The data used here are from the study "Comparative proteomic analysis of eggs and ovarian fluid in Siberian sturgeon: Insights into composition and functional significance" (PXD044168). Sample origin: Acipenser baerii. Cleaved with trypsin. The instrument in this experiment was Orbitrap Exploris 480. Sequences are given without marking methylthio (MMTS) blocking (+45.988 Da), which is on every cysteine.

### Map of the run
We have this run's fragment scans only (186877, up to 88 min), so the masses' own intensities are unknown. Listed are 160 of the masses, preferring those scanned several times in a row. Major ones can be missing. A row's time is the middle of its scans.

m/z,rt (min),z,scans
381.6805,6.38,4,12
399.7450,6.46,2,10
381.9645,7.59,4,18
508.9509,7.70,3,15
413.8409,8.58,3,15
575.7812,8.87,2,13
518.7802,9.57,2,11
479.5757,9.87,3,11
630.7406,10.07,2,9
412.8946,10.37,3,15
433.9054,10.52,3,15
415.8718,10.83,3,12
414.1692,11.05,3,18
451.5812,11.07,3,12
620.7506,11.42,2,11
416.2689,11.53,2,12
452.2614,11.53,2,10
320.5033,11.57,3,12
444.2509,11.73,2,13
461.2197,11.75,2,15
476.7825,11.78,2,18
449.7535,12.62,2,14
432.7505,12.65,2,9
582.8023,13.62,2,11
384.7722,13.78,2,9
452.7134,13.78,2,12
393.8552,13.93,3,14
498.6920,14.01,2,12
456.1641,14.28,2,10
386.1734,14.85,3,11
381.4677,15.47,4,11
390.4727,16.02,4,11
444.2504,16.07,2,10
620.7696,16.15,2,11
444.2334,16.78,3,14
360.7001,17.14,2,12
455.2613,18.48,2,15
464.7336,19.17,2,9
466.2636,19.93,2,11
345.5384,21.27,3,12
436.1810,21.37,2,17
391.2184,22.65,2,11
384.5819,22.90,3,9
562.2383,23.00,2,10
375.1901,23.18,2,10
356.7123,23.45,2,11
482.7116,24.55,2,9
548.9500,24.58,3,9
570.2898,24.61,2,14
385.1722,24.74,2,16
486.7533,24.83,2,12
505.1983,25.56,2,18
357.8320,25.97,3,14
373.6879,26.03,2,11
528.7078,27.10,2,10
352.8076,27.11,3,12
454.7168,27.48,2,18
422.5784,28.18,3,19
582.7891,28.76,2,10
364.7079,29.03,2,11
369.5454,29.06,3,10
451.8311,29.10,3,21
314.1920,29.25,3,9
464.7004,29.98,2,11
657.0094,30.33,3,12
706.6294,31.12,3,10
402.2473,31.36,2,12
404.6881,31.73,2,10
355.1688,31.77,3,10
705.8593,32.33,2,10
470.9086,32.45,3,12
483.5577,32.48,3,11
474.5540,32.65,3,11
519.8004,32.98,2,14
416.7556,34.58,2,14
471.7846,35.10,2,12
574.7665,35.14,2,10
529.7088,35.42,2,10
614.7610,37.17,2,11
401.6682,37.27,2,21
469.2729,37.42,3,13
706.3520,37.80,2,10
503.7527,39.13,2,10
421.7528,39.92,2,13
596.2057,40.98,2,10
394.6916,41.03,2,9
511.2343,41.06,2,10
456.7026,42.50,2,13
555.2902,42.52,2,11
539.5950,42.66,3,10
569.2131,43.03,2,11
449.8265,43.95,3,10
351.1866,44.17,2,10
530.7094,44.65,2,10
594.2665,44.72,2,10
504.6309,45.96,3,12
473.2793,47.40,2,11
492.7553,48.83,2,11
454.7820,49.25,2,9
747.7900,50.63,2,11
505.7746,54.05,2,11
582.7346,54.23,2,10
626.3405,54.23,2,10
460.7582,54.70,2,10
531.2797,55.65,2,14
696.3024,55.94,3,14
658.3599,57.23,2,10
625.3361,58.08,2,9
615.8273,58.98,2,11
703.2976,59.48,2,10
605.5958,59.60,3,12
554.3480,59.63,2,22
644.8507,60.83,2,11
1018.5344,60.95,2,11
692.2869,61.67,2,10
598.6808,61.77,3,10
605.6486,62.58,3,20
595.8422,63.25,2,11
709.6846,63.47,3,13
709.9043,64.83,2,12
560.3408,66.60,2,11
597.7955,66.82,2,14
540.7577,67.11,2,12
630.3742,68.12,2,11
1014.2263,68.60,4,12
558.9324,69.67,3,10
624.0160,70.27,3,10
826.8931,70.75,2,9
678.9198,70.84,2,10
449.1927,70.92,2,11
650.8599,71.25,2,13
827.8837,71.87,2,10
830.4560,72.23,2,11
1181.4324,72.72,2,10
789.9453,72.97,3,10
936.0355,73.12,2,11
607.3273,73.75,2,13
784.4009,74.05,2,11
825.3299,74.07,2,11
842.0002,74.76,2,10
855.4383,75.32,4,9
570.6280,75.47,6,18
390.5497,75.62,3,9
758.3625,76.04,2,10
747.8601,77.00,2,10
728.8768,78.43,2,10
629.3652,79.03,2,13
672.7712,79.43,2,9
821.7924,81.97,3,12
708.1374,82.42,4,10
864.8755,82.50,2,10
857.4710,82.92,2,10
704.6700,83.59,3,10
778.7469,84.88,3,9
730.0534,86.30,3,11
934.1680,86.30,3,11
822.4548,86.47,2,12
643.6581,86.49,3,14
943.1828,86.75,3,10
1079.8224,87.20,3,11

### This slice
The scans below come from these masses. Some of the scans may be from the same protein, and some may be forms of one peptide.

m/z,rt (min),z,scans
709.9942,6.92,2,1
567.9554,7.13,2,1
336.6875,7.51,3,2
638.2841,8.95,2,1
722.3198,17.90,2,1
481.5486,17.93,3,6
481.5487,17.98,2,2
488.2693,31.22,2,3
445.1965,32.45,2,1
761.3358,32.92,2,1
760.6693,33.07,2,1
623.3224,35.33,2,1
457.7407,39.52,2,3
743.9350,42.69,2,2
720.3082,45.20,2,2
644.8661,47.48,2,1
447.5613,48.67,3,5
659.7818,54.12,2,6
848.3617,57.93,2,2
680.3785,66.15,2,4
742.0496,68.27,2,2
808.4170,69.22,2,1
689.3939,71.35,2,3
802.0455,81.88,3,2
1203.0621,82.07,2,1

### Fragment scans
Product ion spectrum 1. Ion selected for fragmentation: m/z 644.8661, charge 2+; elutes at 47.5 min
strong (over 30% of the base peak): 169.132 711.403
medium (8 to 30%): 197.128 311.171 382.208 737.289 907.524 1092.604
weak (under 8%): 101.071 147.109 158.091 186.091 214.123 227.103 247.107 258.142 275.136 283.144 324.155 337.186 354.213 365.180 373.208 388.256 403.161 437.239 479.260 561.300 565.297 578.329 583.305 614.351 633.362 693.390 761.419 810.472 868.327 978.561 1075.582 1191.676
Marked peaks:
Imm-Q	101.071
a2	169.132
b2	197.128
PE internal	227.103
y2-NH3	258.142
b3	311.171
PPE internal	324.155
a4	354.213
b4-NH3	365.180
b4	382.208
y3	388.256
PPEL internal	437.239
b5	479.260
b6-NH3	561.300
PPELQ internal	565.297
b6	578.329
y5	614.351
PVPPEL internal	633.362
y6-H2O	693.390
y6	711.403
y7	810.472
y8	907.524
y9	978.561
y10-NH3	1075.582
y10	1092.604
y11	1191.676
Best candidate: PVNAPVPPELQK 99%

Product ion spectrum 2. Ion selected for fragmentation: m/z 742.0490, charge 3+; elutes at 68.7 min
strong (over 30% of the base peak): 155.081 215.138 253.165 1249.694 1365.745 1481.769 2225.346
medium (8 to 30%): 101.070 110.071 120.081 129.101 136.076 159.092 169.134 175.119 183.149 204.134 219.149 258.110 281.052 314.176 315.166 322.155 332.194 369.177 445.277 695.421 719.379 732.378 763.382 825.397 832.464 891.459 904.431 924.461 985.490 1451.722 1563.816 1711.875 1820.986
Marked peaks:
Imm-Q	101.070
Imm-H	110.071
Imm-F	120.081
y1-H2O	129.101
b2	155.081
y2	204.134
DAA internal	258.110
y3-NH3	315.166
y3	332.194
b4	369.177
y4	445.277
y6	695.421
y13	1451.722
y15	1711.875
Best candidate: GPVDAAFLCGNSHLVHIIQGK via the M+2 peak 90%

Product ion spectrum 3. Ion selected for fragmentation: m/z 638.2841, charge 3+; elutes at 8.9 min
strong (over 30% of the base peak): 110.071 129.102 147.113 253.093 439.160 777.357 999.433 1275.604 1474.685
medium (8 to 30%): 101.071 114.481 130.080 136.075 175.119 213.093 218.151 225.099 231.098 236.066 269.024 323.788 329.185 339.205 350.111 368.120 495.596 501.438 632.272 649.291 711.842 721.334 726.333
Marked peaks:
Imm-Q	101.071
Imm-H	110.071
y1-H2O	129.102
Imm-Y	136.075
y1	147.113
y2	218.151
a2	225.099
ET internal	231.098
b2	253.093
y3-H2O	329.185
PIQ internal	339.205
b3-H2O	350.111
b3	368.120
b4	439.160
p-H2O³⁺	632.272
b6	649.291
y6	726.333
b7	777.357
y9	999.433
y13	1474.685
Best candidate: DHDAPIQHSGETYDEAK 99%

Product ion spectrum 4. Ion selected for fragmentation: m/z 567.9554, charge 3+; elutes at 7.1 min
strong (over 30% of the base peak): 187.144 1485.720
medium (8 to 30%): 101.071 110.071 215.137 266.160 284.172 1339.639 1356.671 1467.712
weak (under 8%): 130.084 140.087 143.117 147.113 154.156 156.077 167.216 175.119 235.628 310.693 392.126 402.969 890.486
Marked peaks:
Imm-Q	101.071
Imm-H	110.071
y1	147.113
a2	187.144
b2	215.137
y2-H2O	266.160
y2	284.172
y7	890.486
y12	1356.671
y13-H2O	1467.712
y13	1485.720
Best candidate: TIEGSGHQEHINIHK via the M+2 peak 80%

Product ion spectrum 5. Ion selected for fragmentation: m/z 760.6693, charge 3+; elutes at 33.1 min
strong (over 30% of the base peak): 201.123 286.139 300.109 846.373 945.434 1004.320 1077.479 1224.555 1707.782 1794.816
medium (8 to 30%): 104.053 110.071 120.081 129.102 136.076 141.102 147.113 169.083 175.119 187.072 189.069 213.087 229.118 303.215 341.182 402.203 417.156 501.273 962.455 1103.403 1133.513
Marked peaks:
Imm-F	120.081
y1	175.119
b2	187.072
y2	303.215
y8-NH3	945.434
y8	962.455
y9	1077.479
y10	1224.555
y15	1707.782
y16	1794.816
Best candidate: EGSPDSPATDVFDNTEEGEKR 90%

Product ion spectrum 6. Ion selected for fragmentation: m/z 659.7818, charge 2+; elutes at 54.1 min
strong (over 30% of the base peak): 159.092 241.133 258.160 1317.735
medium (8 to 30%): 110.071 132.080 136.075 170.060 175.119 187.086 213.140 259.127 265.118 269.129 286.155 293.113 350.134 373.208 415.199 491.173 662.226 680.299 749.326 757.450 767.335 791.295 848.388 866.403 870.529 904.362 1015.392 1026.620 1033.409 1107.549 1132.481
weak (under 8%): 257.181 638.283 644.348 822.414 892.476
Marked peaks:
Imm-H	110.071
Imm-W	159.092
a2	258.160
b2	286.155
b3	415.199
y4	491.173
y6	662.226
y7	791.295
y8	904.362
y9-H2O	1015.392
y9	1033.409
y10	1132.481
Best candidate: WVELEGNHSVC 99%

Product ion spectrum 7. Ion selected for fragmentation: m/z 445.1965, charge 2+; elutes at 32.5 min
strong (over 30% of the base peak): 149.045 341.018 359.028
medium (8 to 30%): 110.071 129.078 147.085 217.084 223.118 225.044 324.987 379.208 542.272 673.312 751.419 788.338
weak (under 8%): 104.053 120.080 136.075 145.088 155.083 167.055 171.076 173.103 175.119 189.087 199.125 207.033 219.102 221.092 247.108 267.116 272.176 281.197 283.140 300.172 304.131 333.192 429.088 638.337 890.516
Marked peaks:
Imm-M	104.053
Imm-F	120.080
Imm-Y	136.075
y1	175.119
a2	189.087
b2	217.084
y3	379.208
y4	542.272
y5	673.312
y6	788.338
Best candidate: TDMYGFR 99%

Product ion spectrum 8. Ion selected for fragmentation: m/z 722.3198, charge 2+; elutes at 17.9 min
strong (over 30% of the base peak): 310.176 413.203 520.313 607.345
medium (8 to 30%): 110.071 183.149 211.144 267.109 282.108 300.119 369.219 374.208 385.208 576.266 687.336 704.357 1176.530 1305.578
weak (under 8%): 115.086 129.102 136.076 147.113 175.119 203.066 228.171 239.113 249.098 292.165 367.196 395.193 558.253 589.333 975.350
Marked peaks:
Imm-H	110.071
y1	175.119
a2	239.113
b2-H2O	249.098
b2	267.109
y3	369.219
b8	975.350
y10	1176.530
y11	1305.578
Best candidate: HETCSSHFVPPR via the M+1 peak 90%

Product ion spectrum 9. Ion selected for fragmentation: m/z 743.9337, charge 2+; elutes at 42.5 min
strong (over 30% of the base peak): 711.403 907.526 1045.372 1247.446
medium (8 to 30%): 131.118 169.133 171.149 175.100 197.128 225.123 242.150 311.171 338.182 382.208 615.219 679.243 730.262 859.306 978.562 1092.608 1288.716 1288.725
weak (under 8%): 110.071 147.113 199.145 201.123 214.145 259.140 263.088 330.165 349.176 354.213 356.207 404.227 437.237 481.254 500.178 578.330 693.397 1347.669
Compared with scan 1, this peptide measures about 198.14 Da heavier. Shared peaks include scan 1's y6, y8, y9 and y10.
Marked peaks:
y1	147.113
a2	171.149
b2	199.145
PVN internal	311.171
PVNA internal	382.208
PPEL internal	437.237
PVNAPV internal	578.330
y6-H2O	693.397
y6	711.403
y8	907.526
y9	978.562
y10	1092.608
y12	1288.725
Best candidate: VVPVNAPVPPELQK 90%

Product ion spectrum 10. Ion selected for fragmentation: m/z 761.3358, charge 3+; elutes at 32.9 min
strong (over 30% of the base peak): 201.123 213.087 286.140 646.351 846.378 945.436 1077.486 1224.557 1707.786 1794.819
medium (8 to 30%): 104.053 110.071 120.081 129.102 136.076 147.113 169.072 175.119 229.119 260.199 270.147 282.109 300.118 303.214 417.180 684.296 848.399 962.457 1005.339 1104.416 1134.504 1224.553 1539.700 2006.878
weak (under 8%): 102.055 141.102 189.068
Marked peaks:
a1	102.055
Imm-F	120.081
y1	175.119
PD internal	213.087
PAT internal	270.147
SPD-H2O internal	282.109
SPD internal	300.118
y2	303.214
y8-NH3	945.436
y8	962.457
y9	1077.486
y10	1224.553
y13	1539.700
y15	1707.786
y16	1794.819
y18	2006.878
Best candidate: EGSPDSPATDVFDNTEEGEKR via the M+2 peak 99%

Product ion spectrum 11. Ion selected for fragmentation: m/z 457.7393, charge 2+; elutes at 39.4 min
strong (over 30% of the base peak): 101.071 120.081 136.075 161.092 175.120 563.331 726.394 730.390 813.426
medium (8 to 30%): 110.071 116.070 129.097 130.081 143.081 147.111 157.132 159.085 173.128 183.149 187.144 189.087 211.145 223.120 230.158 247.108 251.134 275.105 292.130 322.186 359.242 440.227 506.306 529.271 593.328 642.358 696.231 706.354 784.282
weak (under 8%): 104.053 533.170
Marked peaks:
Imm-F	120.081
Imm-Y	136.075
a2	161.092
y1	175.120
b2	189.087
y3	359.242
y4	506.306
y5	563.331
y6	726.394
y7	813.426
Best candidate: TSYGFALR 99%

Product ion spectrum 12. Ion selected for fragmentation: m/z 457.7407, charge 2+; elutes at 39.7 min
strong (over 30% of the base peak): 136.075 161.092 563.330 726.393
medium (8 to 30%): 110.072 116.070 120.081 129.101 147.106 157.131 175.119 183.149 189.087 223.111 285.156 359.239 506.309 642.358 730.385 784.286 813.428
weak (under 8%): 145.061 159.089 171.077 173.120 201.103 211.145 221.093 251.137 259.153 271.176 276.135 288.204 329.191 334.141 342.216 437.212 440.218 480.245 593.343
The same precursor as scan 11 and at about the same time. Shared peaks include that scan's b2, y1, y3, y4, y5, y6 and y7.
Marked peaks:
Imm-F	120.081
Imm-Y	136.075
a2	161.092
b2-H2O	171.077
y1	175.119
b2	189.087
YG internal	221.093
y2-NH3	271.176
GFA internal	276.135
y2	288.204
b3-H2O	334.141
y3-NH3	342.216
y3	359.239
y4	506.309
y5	563.330
y6	726.393
y7	813.428
Best candidate: TSYGFALR 99%

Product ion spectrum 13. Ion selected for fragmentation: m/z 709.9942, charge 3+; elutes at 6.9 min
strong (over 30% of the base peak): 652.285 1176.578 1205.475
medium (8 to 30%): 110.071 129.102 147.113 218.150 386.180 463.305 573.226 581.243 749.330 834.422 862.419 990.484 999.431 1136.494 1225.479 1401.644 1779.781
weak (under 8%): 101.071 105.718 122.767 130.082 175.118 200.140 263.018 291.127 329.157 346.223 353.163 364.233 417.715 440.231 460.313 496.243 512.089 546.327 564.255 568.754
Marked peaks:
Imm-Q	101.071
Imm-H	110.071
y1-H2O	129.102
y1	147.113
y2-H2O	200.140
y2	218.150
b5²⁺	291.127
b3	329.157
y10²⁺	568.754
b5	581.243
b6	652.285
b7	749.330
a8	834.422
b8	862.419
b9	990.484
y9	999.431
y10	1136.494
b16	1779.781
Best candidate: RGDHDAPIQHSGETYDEAK via the M+2 peak 99%

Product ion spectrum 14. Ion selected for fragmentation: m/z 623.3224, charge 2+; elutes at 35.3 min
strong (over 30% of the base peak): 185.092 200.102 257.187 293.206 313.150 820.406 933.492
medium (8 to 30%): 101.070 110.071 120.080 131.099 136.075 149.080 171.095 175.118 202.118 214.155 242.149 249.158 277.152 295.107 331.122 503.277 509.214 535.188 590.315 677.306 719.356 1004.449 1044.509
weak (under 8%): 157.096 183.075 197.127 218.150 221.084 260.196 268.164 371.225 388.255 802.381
Marked peaks:
Imm-Q	101.070
a2	157.096
b2	185.092
AQ internal	200.102
QI-CO internal	214.155
QI internal	242.149
y2	260.196
b3	313.150
SDQ internal	331.122
y3-NH3	371.225
y3	388.255
y4	503.277
y5	590.315
y6	719.356
y7-H2O	802.381
y7	820.406
y8	933.492
y9-NH3	1044.509
Best candidate: (+42.01)-AAQITESDQIK 99%

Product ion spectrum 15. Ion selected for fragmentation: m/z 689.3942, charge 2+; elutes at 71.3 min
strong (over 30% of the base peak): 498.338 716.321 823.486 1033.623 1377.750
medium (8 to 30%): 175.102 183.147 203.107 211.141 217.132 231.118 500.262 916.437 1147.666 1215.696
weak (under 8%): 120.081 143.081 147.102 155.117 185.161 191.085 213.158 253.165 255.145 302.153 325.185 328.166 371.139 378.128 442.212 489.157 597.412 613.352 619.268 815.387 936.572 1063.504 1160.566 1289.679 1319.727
Marked peaks:
b2	231.118
y2-NH3	255.145
NPL internal	325.185
b4	442.212
y4	500.262
y5	613.352
y7	823.486
y8	936.572
y9	1033.623
y10	1147.666
Best candidate: VMNPLPIIPMPR 99%

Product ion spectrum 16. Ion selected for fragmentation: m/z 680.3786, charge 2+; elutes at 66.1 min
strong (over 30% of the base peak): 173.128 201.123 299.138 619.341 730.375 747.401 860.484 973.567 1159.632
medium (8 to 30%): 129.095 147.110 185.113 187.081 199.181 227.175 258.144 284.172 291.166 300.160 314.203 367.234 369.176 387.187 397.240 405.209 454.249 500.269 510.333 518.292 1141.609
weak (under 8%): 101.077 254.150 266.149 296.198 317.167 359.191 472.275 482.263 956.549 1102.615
Marked peaks:
a2	173.128
LI-CO internal	199.181
b2	201.123
LI internal	227.175
b3	258.144
y3	291.166
a4	359.191
b4-H2O	369.176
b4	387.187
y4	405.209
a5	472.275
b5-H2O	482.263
b5	500.269
y5	518.292
y6	619.341
y7-NH3	730.375
y7	747.401
y8	860.484
y9-NH3	956.549
y9	973.567
y10	1102.615
y11-H2O	1141.609
y11	1159.632
Best candidate: SLGELIQTLNSGK 75%

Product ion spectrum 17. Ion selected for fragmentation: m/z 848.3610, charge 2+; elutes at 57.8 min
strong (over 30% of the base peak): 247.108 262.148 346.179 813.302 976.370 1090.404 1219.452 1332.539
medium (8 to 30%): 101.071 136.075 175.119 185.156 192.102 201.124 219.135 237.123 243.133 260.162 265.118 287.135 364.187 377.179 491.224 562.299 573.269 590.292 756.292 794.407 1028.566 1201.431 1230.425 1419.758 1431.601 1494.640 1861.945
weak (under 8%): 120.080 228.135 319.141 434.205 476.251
Marked peaks:
Imm-Y	136.075
y1	175.119
TV internal	201.124
a2	237.123
IE internal	243.133
b2-H2O	247.108
y2	262.148
b2	265.118
b3-H2O	346.179
b3	364.187
y3	377.179
y4	476.251
y6	756.292
y7	813.302
y8	976.370
y9	1090.404
y10-H2O	1201.431
y10	1219.452
y11	1332.539
y12	1431.601
Best candidate: YTVIENYGCMVDSR 99%

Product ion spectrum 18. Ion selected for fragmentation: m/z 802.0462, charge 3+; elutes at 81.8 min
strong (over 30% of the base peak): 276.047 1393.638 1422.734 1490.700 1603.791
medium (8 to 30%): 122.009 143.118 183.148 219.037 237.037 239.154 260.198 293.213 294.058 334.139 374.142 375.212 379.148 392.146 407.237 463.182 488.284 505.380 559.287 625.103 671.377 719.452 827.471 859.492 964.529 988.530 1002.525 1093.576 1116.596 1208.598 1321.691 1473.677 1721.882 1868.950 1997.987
Marked peaks:
a1	122.009
b2	237.037
y2	260.198
b3-H2O	276.047
b3	294.058
FDA internal	334.139
EFD internal	392.146
EFDA internal	463.182
y5	671.377
y7	827.471
y8	964.529
y9	1093.576
y10	1208.598
y11	1321.691
y12	1422.734
y15	1721.882
y16	1868.950
y17	1997.987
Best candidate: CSGIEFDAITLDEHGVTYFIK 99%

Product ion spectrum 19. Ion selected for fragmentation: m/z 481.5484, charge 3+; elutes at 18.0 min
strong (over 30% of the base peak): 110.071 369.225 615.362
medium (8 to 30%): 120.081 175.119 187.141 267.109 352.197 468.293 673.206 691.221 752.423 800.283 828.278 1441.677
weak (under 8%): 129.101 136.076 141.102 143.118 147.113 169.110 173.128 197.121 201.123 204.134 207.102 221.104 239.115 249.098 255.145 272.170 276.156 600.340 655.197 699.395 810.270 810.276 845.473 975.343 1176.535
Marked peaks:
Imm-H	110.071
Imm-F	120.081
y1	175.119
a2	239.115
b2-H2O	249.098
y2-NH3	255.145
b2	267.109
y2	272.170
y3-NH3	352.197
y3	369.225
y4	468.293
y5	615.362
b6-H2O	673.206
b6	691.221
y6	752.423
a7	800.283
b7-H2O	810.270
b7	828.278
b8	975.343
y10	1176.535
Best candidate: HETCSSHFVPPR 99%

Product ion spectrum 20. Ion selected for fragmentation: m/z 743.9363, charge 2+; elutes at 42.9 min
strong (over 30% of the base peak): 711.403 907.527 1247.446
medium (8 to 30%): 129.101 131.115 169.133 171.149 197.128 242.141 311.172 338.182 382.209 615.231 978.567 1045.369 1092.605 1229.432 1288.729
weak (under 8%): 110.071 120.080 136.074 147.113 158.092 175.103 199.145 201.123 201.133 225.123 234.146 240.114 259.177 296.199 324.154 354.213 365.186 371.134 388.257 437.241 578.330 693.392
The same precursor as scan 9 and at about the same time. Recurring here: scan 9's b2, y1, y6, y8, y9, y10 and y12.
Marked peaks:
y1-H2O	129.101
y1	147.113
VP-CO internal	169.133
a2	171.149
VP internal	197.128
b2	199.145
b3	296.199
PVN internal	311.172
PPE internal	324.154
PVNA internal	382.209
y3	388.257
PPEL internal	437.241
PVNAPV internal	578.330
y6-H2O	693.392
y6	711.403
y8	907.527
y9	978.567
y10	1092.605
y12	1288.729
Best candidate: VVPVNAPVPPELQK 99%

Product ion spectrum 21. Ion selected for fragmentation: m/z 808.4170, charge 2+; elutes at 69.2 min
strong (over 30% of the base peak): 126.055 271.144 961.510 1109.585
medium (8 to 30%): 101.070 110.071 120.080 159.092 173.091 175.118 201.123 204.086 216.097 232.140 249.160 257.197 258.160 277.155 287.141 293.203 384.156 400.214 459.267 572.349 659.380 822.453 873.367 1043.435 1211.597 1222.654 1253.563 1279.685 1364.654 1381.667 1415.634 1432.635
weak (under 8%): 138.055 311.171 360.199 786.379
Marked peaks:
Imm-F	120.080
b2	173.091
y1	175.118
y3-NH3	400.214
y8	961.510
Best candidate: TAYGLFPANYVELR via the M+2 peak 30%; alternatively TAYGLFPAN(+0.98)YVELR via the M+1 peak 5%
Either deamidation, or the instrument picked a heavier isotope.

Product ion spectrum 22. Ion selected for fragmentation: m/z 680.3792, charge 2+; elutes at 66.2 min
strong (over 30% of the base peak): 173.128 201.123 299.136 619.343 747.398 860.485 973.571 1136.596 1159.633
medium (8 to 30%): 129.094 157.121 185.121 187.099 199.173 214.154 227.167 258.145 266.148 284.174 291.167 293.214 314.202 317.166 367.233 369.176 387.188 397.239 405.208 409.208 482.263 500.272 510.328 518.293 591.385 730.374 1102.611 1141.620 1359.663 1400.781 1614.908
Marked peaks:
a2	173.128
b2	201.123
b3	258.145
y3	291.167
b4-H2O	369.176
b4	387.188
y4	405.208
b5-H2O	482.263
b5	500.272
y5	518.293
y6	619.343
y7-NH3	730.374
y7	747.398
y8	860.485
y9	973.571
y10	1102.611
y11-H2O	1141.620
y11	1159.633
Best candidate: SLGELIQTLNSGK 75%

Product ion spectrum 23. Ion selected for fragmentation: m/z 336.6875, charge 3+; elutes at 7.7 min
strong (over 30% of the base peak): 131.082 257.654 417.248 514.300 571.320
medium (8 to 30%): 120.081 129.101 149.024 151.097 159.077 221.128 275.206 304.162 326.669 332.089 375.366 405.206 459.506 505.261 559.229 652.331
Marked peaks: nothing assigned
Best candidate: none found

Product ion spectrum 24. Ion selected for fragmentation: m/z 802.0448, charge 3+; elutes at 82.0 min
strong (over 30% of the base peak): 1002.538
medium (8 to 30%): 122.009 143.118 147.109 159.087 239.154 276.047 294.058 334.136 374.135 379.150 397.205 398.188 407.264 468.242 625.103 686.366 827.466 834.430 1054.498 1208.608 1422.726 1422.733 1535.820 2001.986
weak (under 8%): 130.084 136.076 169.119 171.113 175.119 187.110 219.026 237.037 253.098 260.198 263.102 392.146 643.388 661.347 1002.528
The same precursor as scan 18 and at about the same time. The peaks in common include scan 18's b2, b3, y2, y7, y10 and y12.
Marked peaks:
a1	122.009
Imm-Y	136.076
b2-H2O	219.026
b2	237.037
y2	260.198
b3-H2O	276.047
b3	294.058
EFD-H2O internal	374.135
EFD internal	392.146
y3	407.264
y11²⁺	661.347
y7	827.466
y10	1208.608
y12	1422.726
y13	1535.820
Best candidate: CSGIEFDAITLDEHGVTYFIK 90%

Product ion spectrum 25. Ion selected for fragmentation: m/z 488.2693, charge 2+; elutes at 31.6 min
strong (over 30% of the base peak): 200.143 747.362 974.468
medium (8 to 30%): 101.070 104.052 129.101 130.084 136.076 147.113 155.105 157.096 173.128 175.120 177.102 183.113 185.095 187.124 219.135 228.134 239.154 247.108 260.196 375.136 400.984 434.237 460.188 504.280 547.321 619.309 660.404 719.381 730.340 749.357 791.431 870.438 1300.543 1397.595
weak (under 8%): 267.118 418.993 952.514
Marked peaks:
Imm-M	104.052
a2	157.096
y1	175.120
b2	185.095
y4	434.237
y5	547.321
y6	660.404
y7	791.431
Best candidate: SPMLLATSR 85%

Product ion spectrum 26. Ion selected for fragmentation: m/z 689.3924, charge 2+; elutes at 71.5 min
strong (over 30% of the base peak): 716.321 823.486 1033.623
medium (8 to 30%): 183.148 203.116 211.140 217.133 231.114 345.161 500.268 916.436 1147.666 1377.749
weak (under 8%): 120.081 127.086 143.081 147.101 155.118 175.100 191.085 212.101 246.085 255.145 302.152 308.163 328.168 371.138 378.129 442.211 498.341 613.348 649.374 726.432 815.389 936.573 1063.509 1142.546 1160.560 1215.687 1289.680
The same precursor as scan 15 and at about the same time. Shared peaks include that scan's b2, b4, y4, y5, y7, y8, y9 and y10.
Marked peaks:
NP internal	212.101
b2	231.114
y2-NH3	255.145
b3	345.161
b4	442.211
y4	500.268
y5	613.348
PIIPMP internal	649.374
y6	726.432
y7	823.486
y8	936.573
y9	1033.623
y10	1147.666
Best candidate: VMNPLPIIPMPR 99%

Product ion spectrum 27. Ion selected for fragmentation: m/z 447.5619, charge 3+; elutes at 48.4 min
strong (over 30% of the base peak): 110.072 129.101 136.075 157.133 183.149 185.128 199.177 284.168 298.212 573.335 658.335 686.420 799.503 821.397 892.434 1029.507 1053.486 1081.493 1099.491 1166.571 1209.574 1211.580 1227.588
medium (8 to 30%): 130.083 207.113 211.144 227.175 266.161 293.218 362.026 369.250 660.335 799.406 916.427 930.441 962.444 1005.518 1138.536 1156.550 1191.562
Marked peaks: nothing assigned
Best candidate: no reliable match

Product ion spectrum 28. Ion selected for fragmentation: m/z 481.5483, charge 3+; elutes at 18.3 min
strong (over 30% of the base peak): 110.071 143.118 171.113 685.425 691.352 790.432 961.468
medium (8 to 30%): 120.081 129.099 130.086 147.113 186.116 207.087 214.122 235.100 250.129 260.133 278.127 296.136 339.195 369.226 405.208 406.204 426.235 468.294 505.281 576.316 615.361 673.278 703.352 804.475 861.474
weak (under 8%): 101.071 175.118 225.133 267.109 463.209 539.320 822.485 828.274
The same precursor as scan 19 and at about the same time. The peaks in common include scan 19's b2, b7, y1, y3, y4 and y5.
Marked peaks:
Imm-H	110.071
Imm-F	120.081
y1	175.118
b2	267.109
y3	369.226
y4	468.294
y5	615.361
b7	828.274
Best candidate: HETCSSHFVPPR 90%

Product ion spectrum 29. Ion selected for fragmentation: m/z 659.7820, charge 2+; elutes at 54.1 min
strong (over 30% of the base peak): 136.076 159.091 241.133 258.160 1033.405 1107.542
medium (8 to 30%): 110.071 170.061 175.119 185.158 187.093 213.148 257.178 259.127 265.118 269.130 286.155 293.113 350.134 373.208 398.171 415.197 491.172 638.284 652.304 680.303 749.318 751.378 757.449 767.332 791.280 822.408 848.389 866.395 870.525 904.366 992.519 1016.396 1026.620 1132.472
The same precursor as scan 6 and at about the same time. Recurring here: scan 6's b2, b3, y4, y7, y8, y9 and y10.
Marked peaks:
Imm-H	110.071
Imm-W	159.091
a2	258.160
b2	286.155
b3	415.197
y4	491.172
y7	791.280
y8	904.366
y9	1033.405
y10	1132.472
Best candidate: WVELEGNHSVC 99%

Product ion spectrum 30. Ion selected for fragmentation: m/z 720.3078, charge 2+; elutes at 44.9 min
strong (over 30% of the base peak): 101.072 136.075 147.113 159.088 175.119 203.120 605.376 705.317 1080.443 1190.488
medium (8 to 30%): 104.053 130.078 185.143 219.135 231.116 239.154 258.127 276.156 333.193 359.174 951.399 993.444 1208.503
Marked peaks:
Imm-Q	101.072
Imm-M	104.053
Imm-Y	136.075
y1	147.113
a2	203.120
b2	231.116
y2	276.156
b3	359.174
y7	951.399
y8	1080.443
y9-H2O	1190.488
y9	1208.503
Best candidate: MVQECYTYVEK via the M+1 peak 99%

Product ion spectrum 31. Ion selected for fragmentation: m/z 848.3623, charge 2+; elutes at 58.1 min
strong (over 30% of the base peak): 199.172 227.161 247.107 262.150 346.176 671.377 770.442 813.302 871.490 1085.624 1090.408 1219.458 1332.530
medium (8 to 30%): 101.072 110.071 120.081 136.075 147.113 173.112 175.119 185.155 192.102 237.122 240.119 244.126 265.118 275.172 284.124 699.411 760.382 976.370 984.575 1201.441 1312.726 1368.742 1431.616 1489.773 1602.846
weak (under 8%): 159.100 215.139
The same precursor as scan 17 and at about the same time. Recurring here: that scan's y1, y2, y7, y8, y9, y10, y11 and y12.
Marked peaks:
Imm-Y	136.075
y1	175.119
a2	237.122
b2-H2O	247.107
y2	262.150
b2	265.118
b3-H2O	346.176
y7	813.302
y8	976.370
y9	1090.408
y10-H2O	1201.441
y10	1219.458
y11	1332.530
y12	1431.616
Best candidate: YTVIENYGCMVDSR 99%

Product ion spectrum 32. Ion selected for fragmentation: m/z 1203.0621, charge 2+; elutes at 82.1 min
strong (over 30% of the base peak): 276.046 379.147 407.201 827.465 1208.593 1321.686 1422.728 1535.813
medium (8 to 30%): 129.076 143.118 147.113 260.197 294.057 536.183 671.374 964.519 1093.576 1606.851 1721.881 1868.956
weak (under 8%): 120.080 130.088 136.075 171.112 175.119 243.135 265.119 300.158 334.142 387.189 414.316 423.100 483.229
Marked peaks:
Imm-F	120.080
y1-NH3	130.088
Imm-Y	136.075
GI-CO internal	143.118
y1	147.113
GI internal	171.112
IE internal	243.135
y2	260.197
TY internal	265.119
b3-H2O	276.046
b3	294.057
GIE internal	300.158
FDA internal	334.142
SGIE internal	387.189
b5	536.183
y5	671.374
y7	827.465
y8	964.519
y9	1093.576
y10	1208.593
y11	1321.686
y12	1422.728
y13	1535.813
y14	1606.851
y15	1721.881
y16	1868.956
Best candidate: CSGIEFDAITLDEHGVTYFIK via the M+1 peak 99%

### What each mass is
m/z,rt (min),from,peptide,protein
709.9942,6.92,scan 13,RGDHDAPIQHSGETYDEAK via the M+2 peak,ZP3
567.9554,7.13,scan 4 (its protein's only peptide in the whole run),TIEGSGHQEHINIHK via the M+2 peak (uncertain),"Src substrate cortactin (A0A444U116), if the peptide is right (rests on one peptide)"
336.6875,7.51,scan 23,no label,-
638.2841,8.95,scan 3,DHDAPIQHSGETYDEAK,ZP3
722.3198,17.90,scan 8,HETCSSHFVPPR via the M+1 peak,ZP3
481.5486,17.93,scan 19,HETCSSHFVPPR,ZP3
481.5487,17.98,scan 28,HETCSSHFVPPR,ZP3
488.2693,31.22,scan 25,SPMLLATSR,Hemopexin (A0A662YXL0)
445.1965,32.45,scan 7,TDMYGFR,ZP3
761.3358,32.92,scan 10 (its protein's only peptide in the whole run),EGSPDSPATDVFDNTEEGEKR via the M+2 peak,26S proteasome non-ATPase regulatory subunit 12 (A0A444UNP2) (rests on one peptide)
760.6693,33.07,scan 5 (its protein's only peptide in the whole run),EGSPDSPATDVFDNTEEGEKR,26S proteasome non-ATPase regulatory subunit 12 (A0A444UNP2) (rests on one peptide)
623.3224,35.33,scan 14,(+42.01)-AAQITESDQIK,Timm9
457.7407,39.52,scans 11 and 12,TSYGFALR,ZP3
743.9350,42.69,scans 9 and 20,VVPVNAPVPPELQK,ZP3
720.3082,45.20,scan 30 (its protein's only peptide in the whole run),MVQECYTYVEK via the M+1 peak,26S proteasome non-ATPase regulatory subunit 12 (A0A444UNP2) (rests on one peptide)
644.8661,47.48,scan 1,PVNAPVPPELQK,ZP3
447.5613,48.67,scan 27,no label,-
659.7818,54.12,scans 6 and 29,WVELEGNHSVC,ZP3
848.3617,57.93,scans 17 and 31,YTVIENYGCMVDSR,ZP3
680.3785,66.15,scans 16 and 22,SLGELIQTLNSGK (uncertain),-
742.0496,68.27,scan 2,GPVDAAFLCGNSHLVHIIQGK via the M+2 peak,Hemopexin (A0A662YXL0)
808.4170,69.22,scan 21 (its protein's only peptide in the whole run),TAYGLFPANYVELR via the M+2 peak (only a guess),"Src substrate cortactin (A0A444U116), if the peptide is right (rests on one peptide)"
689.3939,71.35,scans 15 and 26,VMNPLPIIPMPR,ZP3
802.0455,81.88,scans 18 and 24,CSGIEFDAITLDEHGVTYFIK,Hemopexin (A0A662YXL0)
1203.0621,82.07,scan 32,CSGIEFDAITLDEHGVTYFIK via the M+1 peak,Hemopexin (A0A662YXL0)

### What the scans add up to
- Scans 1, 3, 6, 7, 8, 9, 11, 12, 13, 15, 17, 19, 20, 26, 28, 29 and 31: 10 peptides of Zona pellucida sperm-binding protein 3 (ZP3, A0AAD8CSB6, Acipenser oxyrinchus). These scans cover residues 89-114, 139-145, 244-251, 306-331, 384-394 and 423-441 of its 463 residues.
- Scans 2, 18, 24, 25 and 32: 3 peptides of Hemopexin (EOD39_8462, A0A662YXL0, Acipenser ruthenus). These scans cover residues 92-112, 391-411 and 459-467 of its 484 residues.
- Scans 5, 10 and 30: 2 peptides of 26S proteasome non-ATPase regulatory subunit 12 (EOD39_3364, A0A444UNP2, Acipenser ruthenus). These scans cover residues 103-113 and 329-349 of its 455 residues.